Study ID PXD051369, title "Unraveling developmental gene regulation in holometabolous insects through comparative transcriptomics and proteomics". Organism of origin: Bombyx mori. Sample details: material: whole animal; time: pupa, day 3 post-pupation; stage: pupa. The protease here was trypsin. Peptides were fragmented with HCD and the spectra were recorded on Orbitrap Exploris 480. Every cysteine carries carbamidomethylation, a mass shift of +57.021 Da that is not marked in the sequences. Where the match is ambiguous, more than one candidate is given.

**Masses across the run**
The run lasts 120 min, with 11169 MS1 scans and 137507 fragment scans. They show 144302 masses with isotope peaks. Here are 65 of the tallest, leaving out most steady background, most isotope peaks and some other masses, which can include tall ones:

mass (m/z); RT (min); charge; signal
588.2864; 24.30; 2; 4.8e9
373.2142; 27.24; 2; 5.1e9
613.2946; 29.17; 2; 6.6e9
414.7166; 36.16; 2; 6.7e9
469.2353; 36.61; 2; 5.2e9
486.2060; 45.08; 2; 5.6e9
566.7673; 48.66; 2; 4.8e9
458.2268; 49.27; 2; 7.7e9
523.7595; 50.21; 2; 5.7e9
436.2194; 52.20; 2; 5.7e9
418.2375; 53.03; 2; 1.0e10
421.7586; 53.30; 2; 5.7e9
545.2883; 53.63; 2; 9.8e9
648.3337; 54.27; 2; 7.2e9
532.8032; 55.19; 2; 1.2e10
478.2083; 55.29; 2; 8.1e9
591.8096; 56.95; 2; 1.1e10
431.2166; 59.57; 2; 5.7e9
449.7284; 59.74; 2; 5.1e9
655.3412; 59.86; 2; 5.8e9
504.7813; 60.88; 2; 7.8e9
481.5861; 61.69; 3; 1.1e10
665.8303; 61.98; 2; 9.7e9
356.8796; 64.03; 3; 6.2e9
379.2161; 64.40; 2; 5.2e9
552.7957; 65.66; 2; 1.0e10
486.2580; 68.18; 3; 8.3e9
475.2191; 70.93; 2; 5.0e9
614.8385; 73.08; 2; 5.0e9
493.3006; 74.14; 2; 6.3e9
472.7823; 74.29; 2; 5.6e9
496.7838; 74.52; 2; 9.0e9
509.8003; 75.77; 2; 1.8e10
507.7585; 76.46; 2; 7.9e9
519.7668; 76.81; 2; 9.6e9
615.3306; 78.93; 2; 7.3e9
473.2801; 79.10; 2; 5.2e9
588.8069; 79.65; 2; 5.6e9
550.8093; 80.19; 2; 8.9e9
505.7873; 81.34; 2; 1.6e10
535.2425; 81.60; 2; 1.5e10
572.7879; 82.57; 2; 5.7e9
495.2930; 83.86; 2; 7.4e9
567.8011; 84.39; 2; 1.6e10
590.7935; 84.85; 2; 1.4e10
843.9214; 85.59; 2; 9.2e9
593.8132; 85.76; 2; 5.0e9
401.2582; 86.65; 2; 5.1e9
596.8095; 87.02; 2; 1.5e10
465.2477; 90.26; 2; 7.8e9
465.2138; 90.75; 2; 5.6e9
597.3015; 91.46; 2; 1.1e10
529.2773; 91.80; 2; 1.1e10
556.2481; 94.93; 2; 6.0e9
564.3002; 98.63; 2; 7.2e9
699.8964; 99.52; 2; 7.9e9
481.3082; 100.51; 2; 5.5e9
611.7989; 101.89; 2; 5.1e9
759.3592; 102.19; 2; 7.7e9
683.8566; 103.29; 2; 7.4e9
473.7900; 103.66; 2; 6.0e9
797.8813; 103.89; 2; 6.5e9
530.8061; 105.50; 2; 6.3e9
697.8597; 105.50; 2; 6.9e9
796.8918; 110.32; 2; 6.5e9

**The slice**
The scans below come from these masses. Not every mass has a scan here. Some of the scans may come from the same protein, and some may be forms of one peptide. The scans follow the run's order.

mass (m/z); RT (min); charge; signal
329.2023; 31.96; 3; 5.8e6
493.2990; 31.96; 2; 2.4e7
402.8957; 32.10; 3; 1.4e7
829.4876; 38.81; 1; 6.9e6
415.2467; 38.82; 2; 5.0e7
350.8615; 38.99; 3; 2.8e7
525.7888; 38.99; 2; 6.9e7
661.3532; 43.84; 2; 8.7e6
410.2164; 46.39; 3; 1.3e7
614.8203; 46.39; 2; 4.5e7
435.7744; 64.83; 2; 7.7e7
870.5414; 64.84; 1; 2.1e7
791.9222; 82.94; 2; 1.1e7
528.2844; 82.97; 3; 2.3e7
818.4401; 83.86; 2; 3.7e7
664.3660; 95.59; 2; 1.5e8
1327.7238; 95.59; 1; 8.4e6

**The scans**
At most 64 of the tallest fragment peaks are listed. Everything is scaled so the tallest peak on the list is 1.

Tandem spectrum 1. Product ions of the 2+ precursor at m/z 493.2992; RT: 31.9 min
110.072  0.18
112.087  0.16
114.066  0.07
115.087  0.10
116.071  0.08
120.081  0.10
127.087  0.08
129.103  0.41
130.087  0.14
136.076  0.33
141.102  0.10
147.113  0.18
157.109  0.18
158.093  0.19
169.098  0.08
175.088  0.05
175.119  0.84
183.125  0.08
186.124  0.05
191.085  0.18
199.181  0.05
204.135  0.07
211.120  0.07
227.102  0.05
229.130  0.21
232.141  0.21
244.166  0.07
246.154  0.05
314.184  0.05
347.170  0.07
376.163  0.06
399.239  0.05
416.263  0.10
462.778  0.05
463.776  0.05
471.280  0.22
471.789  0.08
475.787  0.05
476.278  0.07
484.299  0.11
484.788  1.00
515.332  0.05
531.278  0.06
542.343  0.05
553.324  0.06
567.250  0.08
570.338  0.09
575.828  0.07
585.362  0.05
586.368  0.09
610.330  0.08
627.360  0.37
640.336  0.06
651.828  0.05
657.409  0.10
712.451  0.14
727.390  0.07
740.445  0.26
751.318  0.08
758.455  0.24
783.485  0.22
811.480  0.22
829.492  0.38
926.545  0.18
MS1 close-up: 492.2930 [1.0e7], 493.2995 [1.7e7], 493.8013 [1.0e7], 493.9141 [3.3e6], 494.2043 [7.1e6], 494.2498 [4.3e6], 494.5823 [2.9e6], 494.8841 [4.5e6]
Ion assignments: y1 +R at 175.119, y2 +A at 246.154, y4 +GL at 416.263, y5 +V at 515.332, y6 +A at 586.368, y7 +A at 657.409, y8 +T at 758.455, y9 +A at 829.492, b6 at 570.338, b7 +G at 627.360, b7^2 at 314.184, b8 +L at 740.445, b9 +A at 811.480, y1-H2O at 157.109, y1-NH3 at 158.093, y2-NH3 at 229.130, y4-NH3 at 399.239, b2-NH3 at 211.120, b7-NH3 at 610.330, a6 at 542.343, a8 at 712.451, a9 at 783.485, precursor-H2O^2 at 484.299, precursor-NH3^2 at 484.788, imm R-NH3 at 112.087
Likeliest peptide: RATAAVGLAR
Confidence: 0.99

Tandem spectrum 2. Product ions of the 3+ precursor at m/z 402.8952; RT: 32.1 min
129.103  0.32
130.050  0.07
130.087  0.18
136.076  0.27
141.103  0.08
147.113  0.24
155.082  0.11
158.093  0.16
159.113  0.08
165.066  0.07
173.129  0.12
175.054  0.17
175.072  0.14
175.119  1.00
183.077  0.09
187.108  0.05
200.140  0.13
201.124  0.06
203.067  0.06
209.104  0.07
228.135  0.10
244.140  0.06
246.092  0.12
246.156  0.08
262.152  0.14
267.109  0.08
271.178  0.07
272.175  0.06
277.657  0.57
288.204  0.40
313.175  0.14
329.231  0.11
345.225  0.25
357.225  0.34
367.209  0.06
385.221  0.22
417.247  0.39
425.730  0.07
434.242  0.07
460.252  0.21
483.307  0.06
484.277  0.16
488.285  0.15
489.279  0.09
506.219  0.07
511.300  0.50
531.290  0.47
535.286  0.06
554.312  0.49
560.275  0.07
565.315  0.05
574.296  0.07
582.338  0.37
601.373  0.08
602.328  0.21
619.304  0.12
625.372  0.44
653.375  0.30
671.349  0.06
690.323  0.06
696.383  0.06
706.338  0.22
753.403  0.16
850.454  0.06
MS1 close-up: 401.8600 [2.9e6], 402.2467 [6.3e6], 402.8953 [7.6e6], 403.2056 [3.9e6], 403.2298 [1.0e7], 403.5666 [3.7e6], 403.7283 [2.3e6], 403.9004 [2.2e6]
Ion assignments: y1 +R at 175.119, y2 +L at 288.204, y3 +E at 417.247, y4 +H at 554.312, y4^2 at 277.657, y5^2 +A at 313.175, y6 +A at 696.383, y7 +G at 753.403, y8 +P at 850.454, y8^2 at 425.730, b2 +RS at 244.140, b3 +L at 357.225, b5 +PG at 511.300, b6 +A at 582.338, b7 +A at 653.375, y1-NH3 at 158.093, y2-NH3 at 271.178, b6-NH3 at 565.315, a3 at 329.231, a5 at 483.307, internal PG at 155.082, internal SL-CO at 173.129, internal SL at 201.124, internal AH at 209.104, internal HE at 267.109
Likeliest peptide: RSLPGAAHELR
Confidence: 0.99

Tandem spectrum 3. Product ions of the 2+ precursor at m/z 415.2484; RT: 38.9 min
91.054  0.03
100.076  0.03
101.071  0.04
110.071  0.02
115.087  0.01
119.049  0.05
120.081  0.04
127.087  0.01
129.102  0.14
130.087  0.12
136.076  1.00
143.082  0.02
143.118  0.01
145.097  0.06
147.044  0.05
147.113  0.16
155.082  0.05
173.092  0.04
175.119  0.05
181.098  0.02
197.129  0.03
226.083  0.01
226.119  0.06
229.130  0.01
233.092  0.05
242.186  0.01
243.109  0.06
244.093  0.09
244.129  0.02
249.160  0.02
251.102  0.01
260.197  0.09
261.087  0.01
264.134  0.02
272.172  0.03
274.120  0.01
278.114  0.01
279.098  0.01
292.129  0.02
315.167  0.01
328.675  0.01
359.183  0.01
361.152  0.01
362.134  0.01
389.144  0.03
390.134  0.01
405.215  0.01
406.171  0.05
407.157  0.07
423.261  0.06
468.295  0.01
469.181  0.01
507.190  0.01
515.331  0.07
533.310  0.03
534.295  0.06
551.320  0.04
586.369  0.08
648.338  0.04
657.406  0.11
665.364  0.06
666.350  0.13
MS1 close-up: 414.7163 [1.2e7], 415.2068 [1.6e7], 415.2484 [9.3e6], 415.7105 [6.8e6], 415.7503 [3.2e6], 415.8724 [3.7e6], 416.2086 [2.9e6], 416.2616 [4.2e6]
Relative to scan 1, the neutral mass is about 156.10 Da lighter. Shared peaks include scan 1's y1, y5, y6 and y7.
Ion assignments: y1 +R at 175.119, y5 at 515.331, y6 +A at 586.369, y7 +A at 657.406, b2 +AT at 173.092, b3 +A at 244.129, b4 +A at 315.167, y2-NH3 at 229.130, b2-H2O at 155.082, b3-H2O at 226.119, a2 at 145.097
Likeliest peptide: ATAAVGLAR
Confidence: 0.99

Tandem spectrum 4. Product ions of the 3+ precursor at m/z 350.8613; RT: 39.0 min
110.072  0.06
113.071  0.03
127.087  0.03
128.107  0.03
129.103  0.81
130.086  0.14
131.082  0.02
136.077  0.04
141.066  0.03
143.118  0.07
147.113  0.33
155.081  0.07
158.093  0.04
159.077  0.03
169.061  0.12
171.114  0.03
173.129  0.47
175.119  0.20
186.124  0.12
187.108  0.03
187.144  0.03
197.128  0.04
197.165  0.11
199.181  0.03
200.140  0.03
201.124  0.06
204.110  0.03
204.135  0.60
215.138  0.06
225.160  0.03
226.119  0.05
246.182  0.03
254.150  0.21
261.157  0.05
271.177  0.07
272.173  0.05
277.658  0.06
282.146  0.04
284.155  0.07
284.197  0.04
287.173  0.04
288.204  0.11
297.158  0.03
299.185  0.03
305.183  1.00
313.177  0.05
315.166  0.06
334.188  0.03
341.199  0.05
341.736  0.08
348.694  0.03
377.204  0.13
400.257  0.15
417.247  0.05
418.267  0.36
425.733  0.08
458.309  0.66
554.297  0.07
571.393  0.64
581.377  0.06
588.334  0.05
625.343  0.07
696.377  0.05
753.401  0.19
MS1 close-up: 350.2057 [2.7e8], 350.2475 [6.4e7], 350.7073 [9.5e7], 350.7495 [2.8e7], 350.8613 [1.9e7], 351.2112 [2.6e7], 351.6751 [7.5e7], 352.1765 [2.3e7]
Compared with scan 2, this peptide measures about 156.10 Da lighter. Shared peaks include that scan's y1, y2, y3, y4^2, y5^2, y6, y7 and y8^2. Moved by the same mass: scan 2's b3 to 201.124 (b2 here).
Ion assignments: y1 +R at 175.119, y2 +L at 288.204, y3 +E at 417.247, y4^2 +H at 277.658, y5 +A at 625.343, y5^2 at 313.177, y6 +A at 696.377, y6^2 at 348.694, y7 +G at 753.401, y7^2 at 377.204, y8^2 +P at 425.733, y8^3 at 284.155, b2 +SL at 201.124, y1-NH3 at 158.093, y2-NH3 at 271.177, a2 at 173.129, internal PGA at 226.119, internal PGAA at 297.158, imm H at 110.072
Likeliest peptide: SLPGAAHELR
Confidence: 0.99

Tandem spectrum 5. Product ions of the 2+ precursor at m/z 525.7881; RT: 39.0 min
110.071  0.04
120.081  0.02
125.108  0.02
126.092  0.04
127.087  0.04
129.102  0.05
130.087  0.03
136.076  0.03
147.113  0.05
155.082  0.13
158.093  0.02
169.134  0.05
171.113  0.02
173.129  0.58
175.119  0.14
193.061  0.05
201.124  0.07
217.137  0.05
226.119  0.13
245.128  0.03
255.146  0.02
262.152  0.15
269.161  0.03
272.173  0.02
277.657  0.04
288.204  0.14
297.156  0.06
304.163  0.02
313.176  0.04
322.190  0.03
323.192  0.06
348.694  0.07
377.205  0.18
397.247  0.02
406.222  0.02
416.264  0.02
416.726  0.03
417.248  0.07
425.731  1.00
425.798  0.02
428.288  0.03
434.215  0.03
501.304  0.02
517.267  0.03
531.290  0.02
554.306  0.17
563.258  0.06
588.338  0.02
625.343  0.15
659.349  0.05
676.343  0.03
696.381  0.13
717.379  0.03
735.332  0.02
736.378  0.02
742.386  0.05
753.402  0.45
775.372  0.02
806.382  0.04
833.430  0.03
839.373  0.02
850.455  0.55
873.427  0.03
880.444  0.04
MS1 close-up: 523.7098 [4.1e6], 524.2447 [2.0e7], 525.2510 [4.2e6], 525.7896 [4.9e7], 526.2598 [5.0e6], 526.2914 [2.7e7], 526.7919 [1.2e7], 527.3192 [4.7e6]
The same neutral mass as scan 4, in a different charge state and at about the same time. The peaks in common include scan 4's y3, y5, y5^2, y6, y6^2, y7, y7^2 and y8^2.
Ion assignments: y1 +R at 175.119, y2 +L at 288.204, y3 +E at 417.248, y4 +H at 554.306, y5 +A at 625.343, y5^2 at 313.176, y6 +A at 696.381, y6^2 at 348.694, y7 +G at 753.402, y7^2 at 377.205, y8 +P at 850.455, y8^2 at 425.731, b2 +SL at 201.124, y1-NH3 at 158.093, y7-NH3 at 736.378, y8-NH3 at 833.430, y8-H2O^2 at 416.726, a2 at 173.129, internal PG-CO at 127.087, internal PG at 155.082, internal PGA at 226.119, internal PGAA at 297.156, internal PGAAH at 434.215, internal PGAAHE at 563.258, imm H at 110.071
Likeliest peptide: SLPGAAHELR
Confidence: 0.99

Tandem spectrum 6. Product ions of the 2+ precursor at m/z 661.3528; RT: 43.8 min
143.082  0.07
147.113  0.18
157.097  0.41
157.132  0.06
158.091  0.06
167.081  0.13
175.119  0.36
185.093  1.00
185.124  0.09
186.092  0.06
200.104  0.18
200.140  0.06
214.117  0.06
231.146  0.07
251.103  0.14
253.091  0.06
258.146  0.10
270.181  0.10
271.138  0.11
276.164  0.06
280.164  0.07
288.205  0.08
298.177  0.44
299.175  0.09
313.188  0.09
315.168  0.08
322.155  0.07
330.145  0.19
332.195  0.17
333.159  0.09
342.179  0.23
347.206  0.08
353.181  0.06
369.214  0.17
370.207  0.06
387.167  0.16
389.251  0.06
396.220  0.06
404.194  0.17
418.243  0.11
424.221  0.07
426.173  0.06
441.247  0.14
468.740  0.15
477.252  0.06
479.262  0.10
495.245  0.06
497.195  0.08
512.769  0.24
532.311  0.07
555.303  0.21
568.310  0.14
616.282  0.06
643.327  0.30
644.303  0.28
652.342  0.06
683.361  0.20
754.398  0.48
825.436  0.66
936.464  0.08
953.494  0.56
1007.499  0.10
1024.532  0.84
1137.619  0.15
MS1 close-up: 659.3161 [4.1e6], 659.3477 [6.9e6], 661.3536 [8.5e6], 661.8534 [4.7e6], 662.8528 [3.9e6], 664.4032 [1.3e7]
Ion assignments: y1 +R at 175.119, y2 +T at 276.164, y3 +A at 347.206, y4 +A at 418.243, y5 +H at 555.303, y6 +Q at 683.361, y7 +A at 754.398, y8 +A at 825.436, y9 +Q at 953.494, y9^2 at 477.252, y10 +A at 1024.532, y10^2 at 512.769, y11 +I at 1137.619, b2 +[Acetyl]-AA at 185.093, b3 +I at 298.177, b4 +A at 369.214, b6 +QA at 568.310, y1-NH3 at 158.091, y9-NH3 at 936.464, y9-NH3^2 at 468.740, y10-NH3 at 1007.499, b2-H2O at 167.081, b3-H2O at 280.164, b5-H2O at 479.262, a2 at 157.097, a3 at 270.181, internal AA at 143.082, internal AQ at 200.104, internal AQA at 271.138, internal IAQ at 313.188, internal AQAA at 342.179
Likeliest peptide: [Acetyl]-AAIAQAAQHAATR
Confidence: 0.85

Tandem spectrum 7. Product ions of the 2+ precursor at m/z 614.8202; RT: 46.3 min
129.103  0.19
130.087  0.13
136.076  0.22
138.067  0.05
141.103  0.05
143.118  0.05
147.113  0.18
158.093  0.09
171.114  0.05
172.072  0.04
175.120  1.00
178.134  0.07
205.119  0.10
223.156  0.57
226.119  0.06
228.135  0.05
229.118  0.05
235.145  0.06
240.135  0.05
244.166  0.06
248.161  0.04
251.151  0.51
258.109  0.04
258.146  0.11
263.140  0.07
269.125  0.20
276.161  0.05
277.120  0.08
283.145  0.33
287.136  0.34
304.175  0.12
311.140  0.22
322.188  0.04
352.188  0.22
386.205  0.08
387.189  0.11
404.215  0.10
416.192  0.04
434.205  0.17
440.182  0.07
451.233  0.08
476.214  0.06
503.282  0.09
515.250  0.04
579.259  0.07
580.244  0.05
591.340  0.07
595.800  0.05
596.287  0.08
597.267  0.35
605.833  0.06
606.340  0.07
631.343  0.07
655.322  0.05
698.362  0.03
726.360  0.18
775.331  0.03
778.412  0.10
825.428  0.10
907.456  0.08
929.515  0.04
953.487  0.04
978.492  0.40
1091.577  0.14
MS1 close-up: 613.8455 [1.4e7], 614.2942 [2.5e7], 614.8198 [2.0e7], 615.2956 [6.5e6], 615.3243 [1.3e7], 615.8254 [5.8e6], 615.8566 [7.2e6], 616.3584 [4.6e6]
Ion assignments: y1 +K at 147.113, y3 +QE at 404.215, y4 +V at 503.282, y6 +GA at 631.343, y7 +F at 778.412, y8 +E at 907.456, y9 +A at 978.492, y10 +L at 1091.577, b2 +HL at 251.151, b3 +A at 322.188, b4 +E at 451.233, b6 +FG at 655.322, b7 +A at 726.360, b8 +V at 825.428, b9 +Q at 953.487, y1-H2O at 129.103, y1-NH3 at 130.087, y2-H2O at 258.146, y3-H2O at 386.205, y3-NH3 at 387.189, b3-H2O at 304.175, a2 at 223.156, a7 at 698.362, internal GAV at 228.135
Likeliest peptide: HLAEFGAVQEK
Confidence: 0.99

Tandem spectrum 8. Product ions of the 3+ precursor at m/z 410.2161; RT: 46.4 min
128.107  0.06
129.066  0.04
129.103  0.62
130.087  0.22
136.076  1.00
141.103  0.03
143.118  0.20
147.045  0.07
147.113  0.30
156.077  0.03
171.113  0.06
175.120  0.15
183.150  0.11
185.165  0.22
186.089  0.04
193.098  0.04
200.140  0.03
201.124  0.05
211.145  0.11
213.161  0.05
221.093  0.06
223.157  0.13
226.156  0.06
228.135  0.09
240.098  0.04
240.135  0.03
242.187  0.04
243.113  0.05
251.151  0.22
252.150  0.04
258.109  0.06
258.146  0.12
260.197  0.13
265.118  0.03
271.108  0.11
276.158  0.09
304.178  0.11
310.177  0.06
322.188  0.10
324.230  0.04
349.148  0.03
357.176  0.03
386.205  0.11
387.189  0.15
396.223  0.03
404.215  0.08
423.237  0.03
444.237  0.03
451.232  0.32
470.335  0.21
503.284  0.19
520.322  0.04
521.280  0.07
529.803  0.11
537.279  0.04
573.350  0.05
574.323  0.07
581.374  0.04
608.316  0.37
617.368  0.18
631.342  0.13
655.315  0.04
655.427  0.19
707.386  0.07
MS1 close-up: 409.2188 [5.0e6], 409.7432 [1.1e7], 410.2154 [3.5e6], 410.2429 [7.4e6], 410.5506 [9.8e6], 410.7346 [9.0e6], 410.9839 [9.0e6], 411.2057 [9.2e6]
The same neutral mass as scan 7, in a different charge state and at about the same time. Shared peaks include that scan's b2, b3, b4, b6, y1, y3, y4 and y6.
Ion assignments: y1 +K at 147.113, y2 +E at 276.158, y3 +Q at 404.215, y4 +V at 503.284, y5 +A at 574.323, y6 +G at 631.342, b2 +HL at 251.151, b3 +A at 322.188, b4 +E at 451.232, b6 +FG at 655.315, y1-H2O at 129.103, y1-NH3 at 130.087, y2-H2O at 258.146, y3-H2O at 386.205, y3-NH3 at 387.189, b3-H2O at 304.178, a2 at 223.157, a4 at 423.237, internal GAV at 228.135, internal VQE at 357.176
Likeliest peptide: HLAEFGAVQEK
Confidence: 0.99

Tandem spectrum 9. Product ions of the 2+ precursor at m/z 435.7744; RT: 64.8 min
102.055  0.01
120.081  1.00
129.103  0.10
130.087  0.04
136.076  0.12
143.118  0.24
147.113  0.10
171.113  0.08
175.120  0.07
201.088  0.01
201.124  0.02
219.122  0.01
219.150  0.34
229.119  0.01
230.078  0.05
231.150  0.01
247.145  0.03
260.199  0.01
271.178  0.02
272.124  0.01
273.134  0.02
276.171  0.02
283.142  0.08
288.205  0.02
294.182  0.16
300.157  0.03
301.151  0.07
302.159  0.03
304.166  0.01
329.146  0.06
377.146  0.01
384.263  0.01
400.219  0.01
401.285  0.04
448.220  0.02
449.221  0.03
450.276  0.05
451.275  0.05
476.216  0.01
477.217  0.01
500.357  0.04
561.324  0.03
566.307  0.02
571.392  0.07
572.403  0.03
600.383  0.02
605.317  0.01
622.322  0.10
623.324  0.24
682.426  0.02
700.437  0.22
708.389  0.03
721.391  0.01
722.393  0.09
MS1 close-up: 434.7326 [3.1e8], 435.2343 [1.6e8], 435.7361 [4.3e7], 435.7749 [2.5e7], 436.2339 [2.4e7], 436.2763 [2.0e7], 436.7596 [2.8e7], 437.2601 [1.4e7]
Ion assignments: y1 +R at 175.120, y2 +L at 288.205, y3 +L at 401.285, y4 +V at 500.357, y5 +A at 571.392, y6 +E at 700.437, b2 +AV at 171.113, b3 +E at 300.157, y2-NH3 at 271.178, y3-NH3 at 384.263, y6-H2O at 682.426, a2 at 143.118, imm E at 102.055
Likeliest peptide: AVEAVLLR
Confidence: 0.99
Further peaks fit a co-eluting peptide: FVGDGVFK/2 at m/z 434.73, with y1 at 147.113, b2 at 247.145, y2 at 294.182, b3 at 304.166, b5 at 476.216, y6 at 622.322, y7 at 721.391

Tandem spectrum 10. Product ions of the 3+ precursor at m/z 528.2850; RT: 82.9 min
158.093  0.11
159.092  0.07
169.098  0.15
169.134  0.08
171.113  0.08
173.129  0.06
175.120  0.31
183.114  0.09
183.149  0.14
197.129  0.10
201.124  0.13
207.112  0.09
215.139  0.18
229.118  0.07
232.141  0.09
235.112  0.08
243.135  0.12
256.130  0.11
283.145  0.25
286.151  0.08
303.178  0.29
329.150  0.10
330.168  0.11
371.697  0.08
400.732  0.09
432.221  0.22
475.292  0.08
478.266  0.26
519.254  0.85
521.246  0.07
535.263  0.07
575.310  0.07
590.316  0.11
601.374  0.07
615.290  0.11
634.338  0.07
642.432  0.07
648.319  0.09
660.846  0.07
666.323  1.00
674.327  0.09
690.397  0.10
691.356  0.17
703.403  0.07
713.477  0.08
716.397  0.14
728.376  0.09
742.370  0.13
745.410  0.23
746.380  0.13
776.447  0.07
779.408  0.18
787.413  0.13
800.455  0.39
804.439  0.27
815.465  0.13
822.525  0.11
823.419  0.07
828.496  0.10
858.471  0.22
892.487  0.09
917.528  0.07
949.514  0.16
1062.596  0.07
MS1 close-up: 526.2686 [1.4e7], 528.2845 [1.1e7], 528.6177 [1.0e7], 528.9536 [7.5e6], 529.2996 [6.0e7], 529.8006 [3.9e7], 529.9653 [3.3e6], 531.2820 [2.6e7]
Ion assignments: y1 +R at 175.120, y2 +G at 232.141, y3 +A at 303.178, y4 +E at 432.221, y5 +S at 519.254, y6 +F at 666.323, y7 +I at 779.408, y8 +L at 892.487, y9 +G at 949.514, y10 +L at 1062.596, b5 at 521.246, b6 +L at 634.338, b7 +G at 691.356, b8 +L at 804.439, b9 +I at 917.528, y1-NH3 at 158.093, y3-NH3 at 286.151, y6-H2O at 648.319, b7-NH3 at 674.327, b8-NH3 at 787.413, a8 at 776.447, internal LG at 171.113
Likeliest peptide: NPTAHLGLIFSEAGR
Confidence: 0.99

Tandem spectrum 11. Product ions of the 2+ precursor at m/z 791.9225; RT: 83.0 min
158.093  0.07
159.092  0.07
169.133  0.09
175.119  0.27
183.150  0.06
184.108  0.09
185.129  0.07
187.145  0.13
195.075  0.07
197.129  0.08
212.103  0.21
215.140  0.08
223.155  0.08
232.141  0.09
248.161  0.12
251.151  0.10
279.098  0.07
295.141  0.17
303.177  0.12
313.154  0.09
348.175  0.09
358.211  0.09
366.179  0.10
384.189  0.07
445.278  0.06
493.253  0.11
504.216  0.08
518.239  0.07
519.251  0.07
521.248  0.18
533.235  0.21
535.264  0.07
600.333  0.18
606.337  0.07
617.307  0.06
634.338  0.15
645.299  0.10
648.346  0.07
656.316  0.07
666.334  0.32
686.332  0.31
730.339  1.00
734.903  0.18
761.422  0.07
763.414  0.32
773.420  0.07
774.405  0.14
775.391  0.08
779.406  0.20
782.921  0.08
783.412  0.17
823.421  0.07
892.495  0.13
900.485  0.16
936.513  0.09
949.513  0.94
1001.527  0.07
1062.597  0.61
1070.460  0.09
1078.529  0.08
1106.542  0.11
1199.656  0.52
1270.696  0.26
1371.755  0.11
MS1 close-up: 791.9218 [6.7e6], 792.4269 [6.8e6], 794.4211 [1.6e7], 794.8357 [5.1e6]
Same neutral mass as scan 10, at another charge and at about the same time. Shared peaks include scan 10's y1, y2, y3, y5, y7, y8, y9 and y10.
Ion assignments: y1 +R at 175.119, y2 +G at 232.141, y3 +A at 303.177, y5 +SE at 519.251, y7 +IF at 779.406, y8 +L at 892.495, y9 +G at 949.513, y10 +L at 1062.597, y11 +H at 1199.656, y11^2 at 600.333, y12 +A at 1270.696, y13 +T at 1371.755, y14^2 +P at 734.903, b2 +NP at 212.103, b3 +T at 313.154, b4 +A at 384.189, b5 +H at 521.248, b6 +L at 634.338, y1-NH3 at 158.093, b2-NH3 at 195.075, b3-H2O at 295.141, b4-H2O at 366.179, b6-NH3 at 617.307, a2 at 184.108, a5 at 493.253, a6 at 606.337, precursor-H2O^2 at 782.921, precursor-NH3^2 at 783.412, internal HL-CO at 223.155, internal HL at 251.151
Likeliest peptide: NPTAHLGLIFSEAGR
Confidence: 0.99

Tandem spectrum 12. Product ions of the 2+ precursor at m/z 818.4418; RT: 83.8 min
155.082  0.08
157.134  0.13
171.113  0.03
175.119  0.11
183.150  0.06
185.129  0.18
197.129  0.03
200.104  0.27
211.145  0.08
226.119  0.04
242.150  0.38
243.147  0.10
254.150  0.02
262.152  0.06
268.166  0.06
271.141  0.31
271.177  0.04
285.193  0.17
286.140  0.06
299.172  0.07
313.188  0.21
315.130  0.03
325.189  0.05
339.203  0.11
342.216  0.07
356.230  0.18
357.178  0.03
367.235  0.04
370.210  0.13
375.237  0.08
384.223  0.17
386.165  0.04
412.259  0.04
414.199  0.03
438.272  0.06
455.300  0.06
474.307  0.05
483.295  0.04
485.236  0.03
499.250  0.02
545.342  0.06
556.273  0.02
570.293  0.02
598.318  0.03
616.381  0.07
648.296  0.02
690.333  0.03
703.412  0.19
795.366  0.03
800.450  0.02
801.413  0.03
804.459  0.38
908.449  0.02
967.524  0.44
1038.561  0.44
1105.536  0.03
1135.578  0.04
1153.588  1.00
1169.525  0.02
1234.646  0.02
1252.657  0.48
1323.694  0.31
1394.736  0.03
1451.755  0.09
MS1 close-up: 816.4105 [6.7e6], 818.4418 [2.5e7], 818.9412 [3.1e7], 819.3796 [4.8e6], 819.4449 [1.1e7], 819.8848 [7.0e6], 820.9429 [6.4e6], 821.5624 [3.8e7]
Ion assignments: y1 +R at 175.119, y2 +S at 262.152, y3 +L at 375.237, y4 +V at 474.307, y5 +A at 545.342, y6 +A at 616.381, y7 +S at 703.412, y8 +T at 804.459, y9 +Y at 967.524, y10 +A at 1038.561, y11 +D at 1153.588, y12 +V at 1252.657, y13 +A at 1323.694, y14 +A at 1394.736, y15 +G at 1451.755, b2 +LA at 185.129, b3 +G at 242.150, b4 +A at 313.188, b5 +A at 384.223, b6 +V at 483.295, b7 +D at 598.318, y11-H2O at 1135.578, y12-H2O at 1234.646, a2 at 157.134, a4 at 285.193, a5 at 356.230, a6 at 455.300, internal AV at 171.113, internal AGA at 200.104, internal AGAA at 271.141, internal AVD at 286.140, internal GAAV at 299.172, internal AAVD at 357.178
Likeliest peptide: LAGAAVDAYTSAAVLSR
Confidence: 0.99

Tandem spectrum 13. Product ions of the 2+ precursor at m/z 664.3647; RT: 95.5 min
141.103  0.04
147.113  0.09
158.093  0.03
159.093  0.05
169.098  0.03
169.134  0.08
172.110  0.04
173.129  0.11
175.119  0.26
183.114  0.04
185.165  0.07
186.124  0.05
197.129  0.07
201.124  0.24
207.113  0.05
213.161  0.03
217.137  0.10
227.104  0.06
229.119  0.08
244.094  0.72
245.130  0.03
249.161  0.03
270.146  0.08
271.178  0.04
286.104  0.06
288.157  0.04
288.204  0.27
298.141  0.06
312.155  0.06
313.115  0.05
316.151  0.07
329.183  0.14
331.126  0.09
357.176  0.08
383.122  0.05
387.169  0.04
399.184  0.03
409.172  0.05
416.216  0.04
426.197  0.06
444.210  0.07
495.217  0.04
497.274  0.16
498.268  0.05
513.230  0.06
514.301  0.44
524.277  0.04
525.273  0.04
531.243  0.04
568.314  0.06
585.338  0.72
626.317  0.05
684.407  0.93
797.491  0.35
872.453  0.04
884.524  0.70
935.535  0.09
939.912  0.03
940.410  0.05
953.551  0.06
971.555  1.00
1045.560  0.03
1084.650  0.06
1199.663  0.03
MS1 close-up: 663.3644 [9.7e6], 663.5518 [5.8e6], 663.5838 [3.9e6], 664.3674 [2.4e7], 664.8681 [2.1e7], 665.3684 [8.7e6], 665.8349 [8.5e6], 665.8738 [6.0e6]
Ion assignments: y1 +R at 175.119, y2 +L at 288.204, y4 +PE at 514.301, y5 +A at 585.338, y6 +V at 684.407, y7 +L at 797.491, y8 +S at 884.524, y9 +S at 971.555, y10 +L at 1084.650, y11 +D at 1199.663, b3 +GAD at 244.094, b4 +L at 357.176, b5 +S at 444.210, b6 +S at 531.243, y1-NH3 at 158.093, y2-NH3 at 271.178, y4-NH3 at 497.274, y5-NH3 at 568.314, y9-H2O at 953.551, b5-H2O at 426.197, b6-H2O at 513.230, b7-H2O at 626.317, a4 at 329.183, a5 at 416.216, internal AP-CO at 141.103, internal AP at 169.098, internal LS-CO at 173.129, internal LS-H2O at 183.114, internal LV-CO at 185.165, internal LS at 201.124, internal LV at 213.161, internal PE at 227.104, internal DL at 229.119, internal LSS-H2O at 270.146, internal LSS at 288.157, internal APE at 298.141, internal DLS at 316.151
Likeliest peptide: GADLSSLVAPELR
Confidence: 0.99

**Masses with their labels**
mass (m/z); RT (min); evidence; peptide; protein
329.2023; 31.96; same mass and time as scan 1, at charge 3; RATAAVGLAR; Very long-chain specific acyl-CoA dehydrogenase, mitochondrial (A0A8R2LU12)
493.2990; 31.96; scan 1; RATAAVGLAR; Very long-chain specific acyl-CoA dehydrogenase, mitochondrial (A0A8R2LU12)
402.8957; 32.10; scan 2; RSLPGAAHELR; Very long-chain specific acyl-CoA dehydrogenase, mitochondrial (A0A8R2LU12)
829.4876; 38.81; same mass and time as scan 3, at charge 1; ATAAVGLAR; Very long-chain specific acyl-CoA dehydrogenase, mitochondrial (A0A8R2LU12)
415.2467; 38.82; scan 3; ATAAVGLAR; Very long-chain specific acyl-CoA dehydrogenase, mitochondrial (A0A8R2LU12)
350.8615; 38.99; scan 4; SLPGAAHELR; Very long-chain specific acyl-CoA dehydrogenase, mitochondrial (A0A8R2LU12)
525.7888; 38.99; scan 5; SLPGAAHELR; Very long-chain specific acyl-CoA dehydrogenase, mitochondrial (A0A8R2LU12)
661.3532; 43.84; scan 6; [Acetyl]-AAIAQAAQHAATR; Very long-chain specific acyl-CoA dehydrogenase, mitochondrial (A0A8R2LU12)
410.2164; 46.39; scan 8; HLAEFGAVQEK; Very long-chain specific acyl-CoA dehydrogenase, mitochondrial (A0A8R2LU12)
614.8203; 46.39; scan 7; HLAEFGAVQEK; Very long-chain specific acyl-CoA dehydrogenase, mitochondrial (A0A8R2LU12)
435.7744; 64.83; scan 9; AVEAVLLR; Very long-chain specific acyl-CoA dehydrogenase, mitochondrial (A0A8R2LU12)
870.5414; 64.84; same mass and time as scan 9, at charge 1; AVEAVLLR; Very long-chain specific acyl-CoA dehydrogenase, mitochondrial (A0A8R2LU12)
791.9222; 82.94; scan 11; NPTAHLGLIFSEAGR; Very long-chain specific acyl-CoA dehydrogenase, mitochondrial (A0A8R2LU12)
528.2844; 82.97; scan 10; NPTAHLGLIFSEAGR; Very long-chain specific acyl-CoA dehydrogenase, mitochondrial (A0A8R2LU12)
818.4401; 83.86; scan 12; LAGAAVDAYTSAAVLSR; Very long-chain specific acyl-CoA dehydrogenase, mitochondrial (A0A8R2LU12)
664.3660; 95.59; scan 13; GADLSSLVAPELR; Very long-chain specific acyl-CoA dehydrogenase, mitochondrial (A0A8R2LU12)
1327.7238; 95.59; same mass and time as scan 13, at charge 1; GADLSSLVAPELR; Very long-chain specific acyl-CoA dehydrogenase, mitochondrial (A0A8R2LU12)

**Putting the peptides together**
- Scans 1, 2, 3, 4, 5, 6, 7, 8, 9, 10, 11, 12 and 13: 10 peptides of Very long-chain specific acyl-CoA dehydrogenase, mitochondrial (A0A8R2LU12). These scans cover residues 325-337, 343-353, 464-501, 517-524, 539-555 and 562-572 of its 625 residues.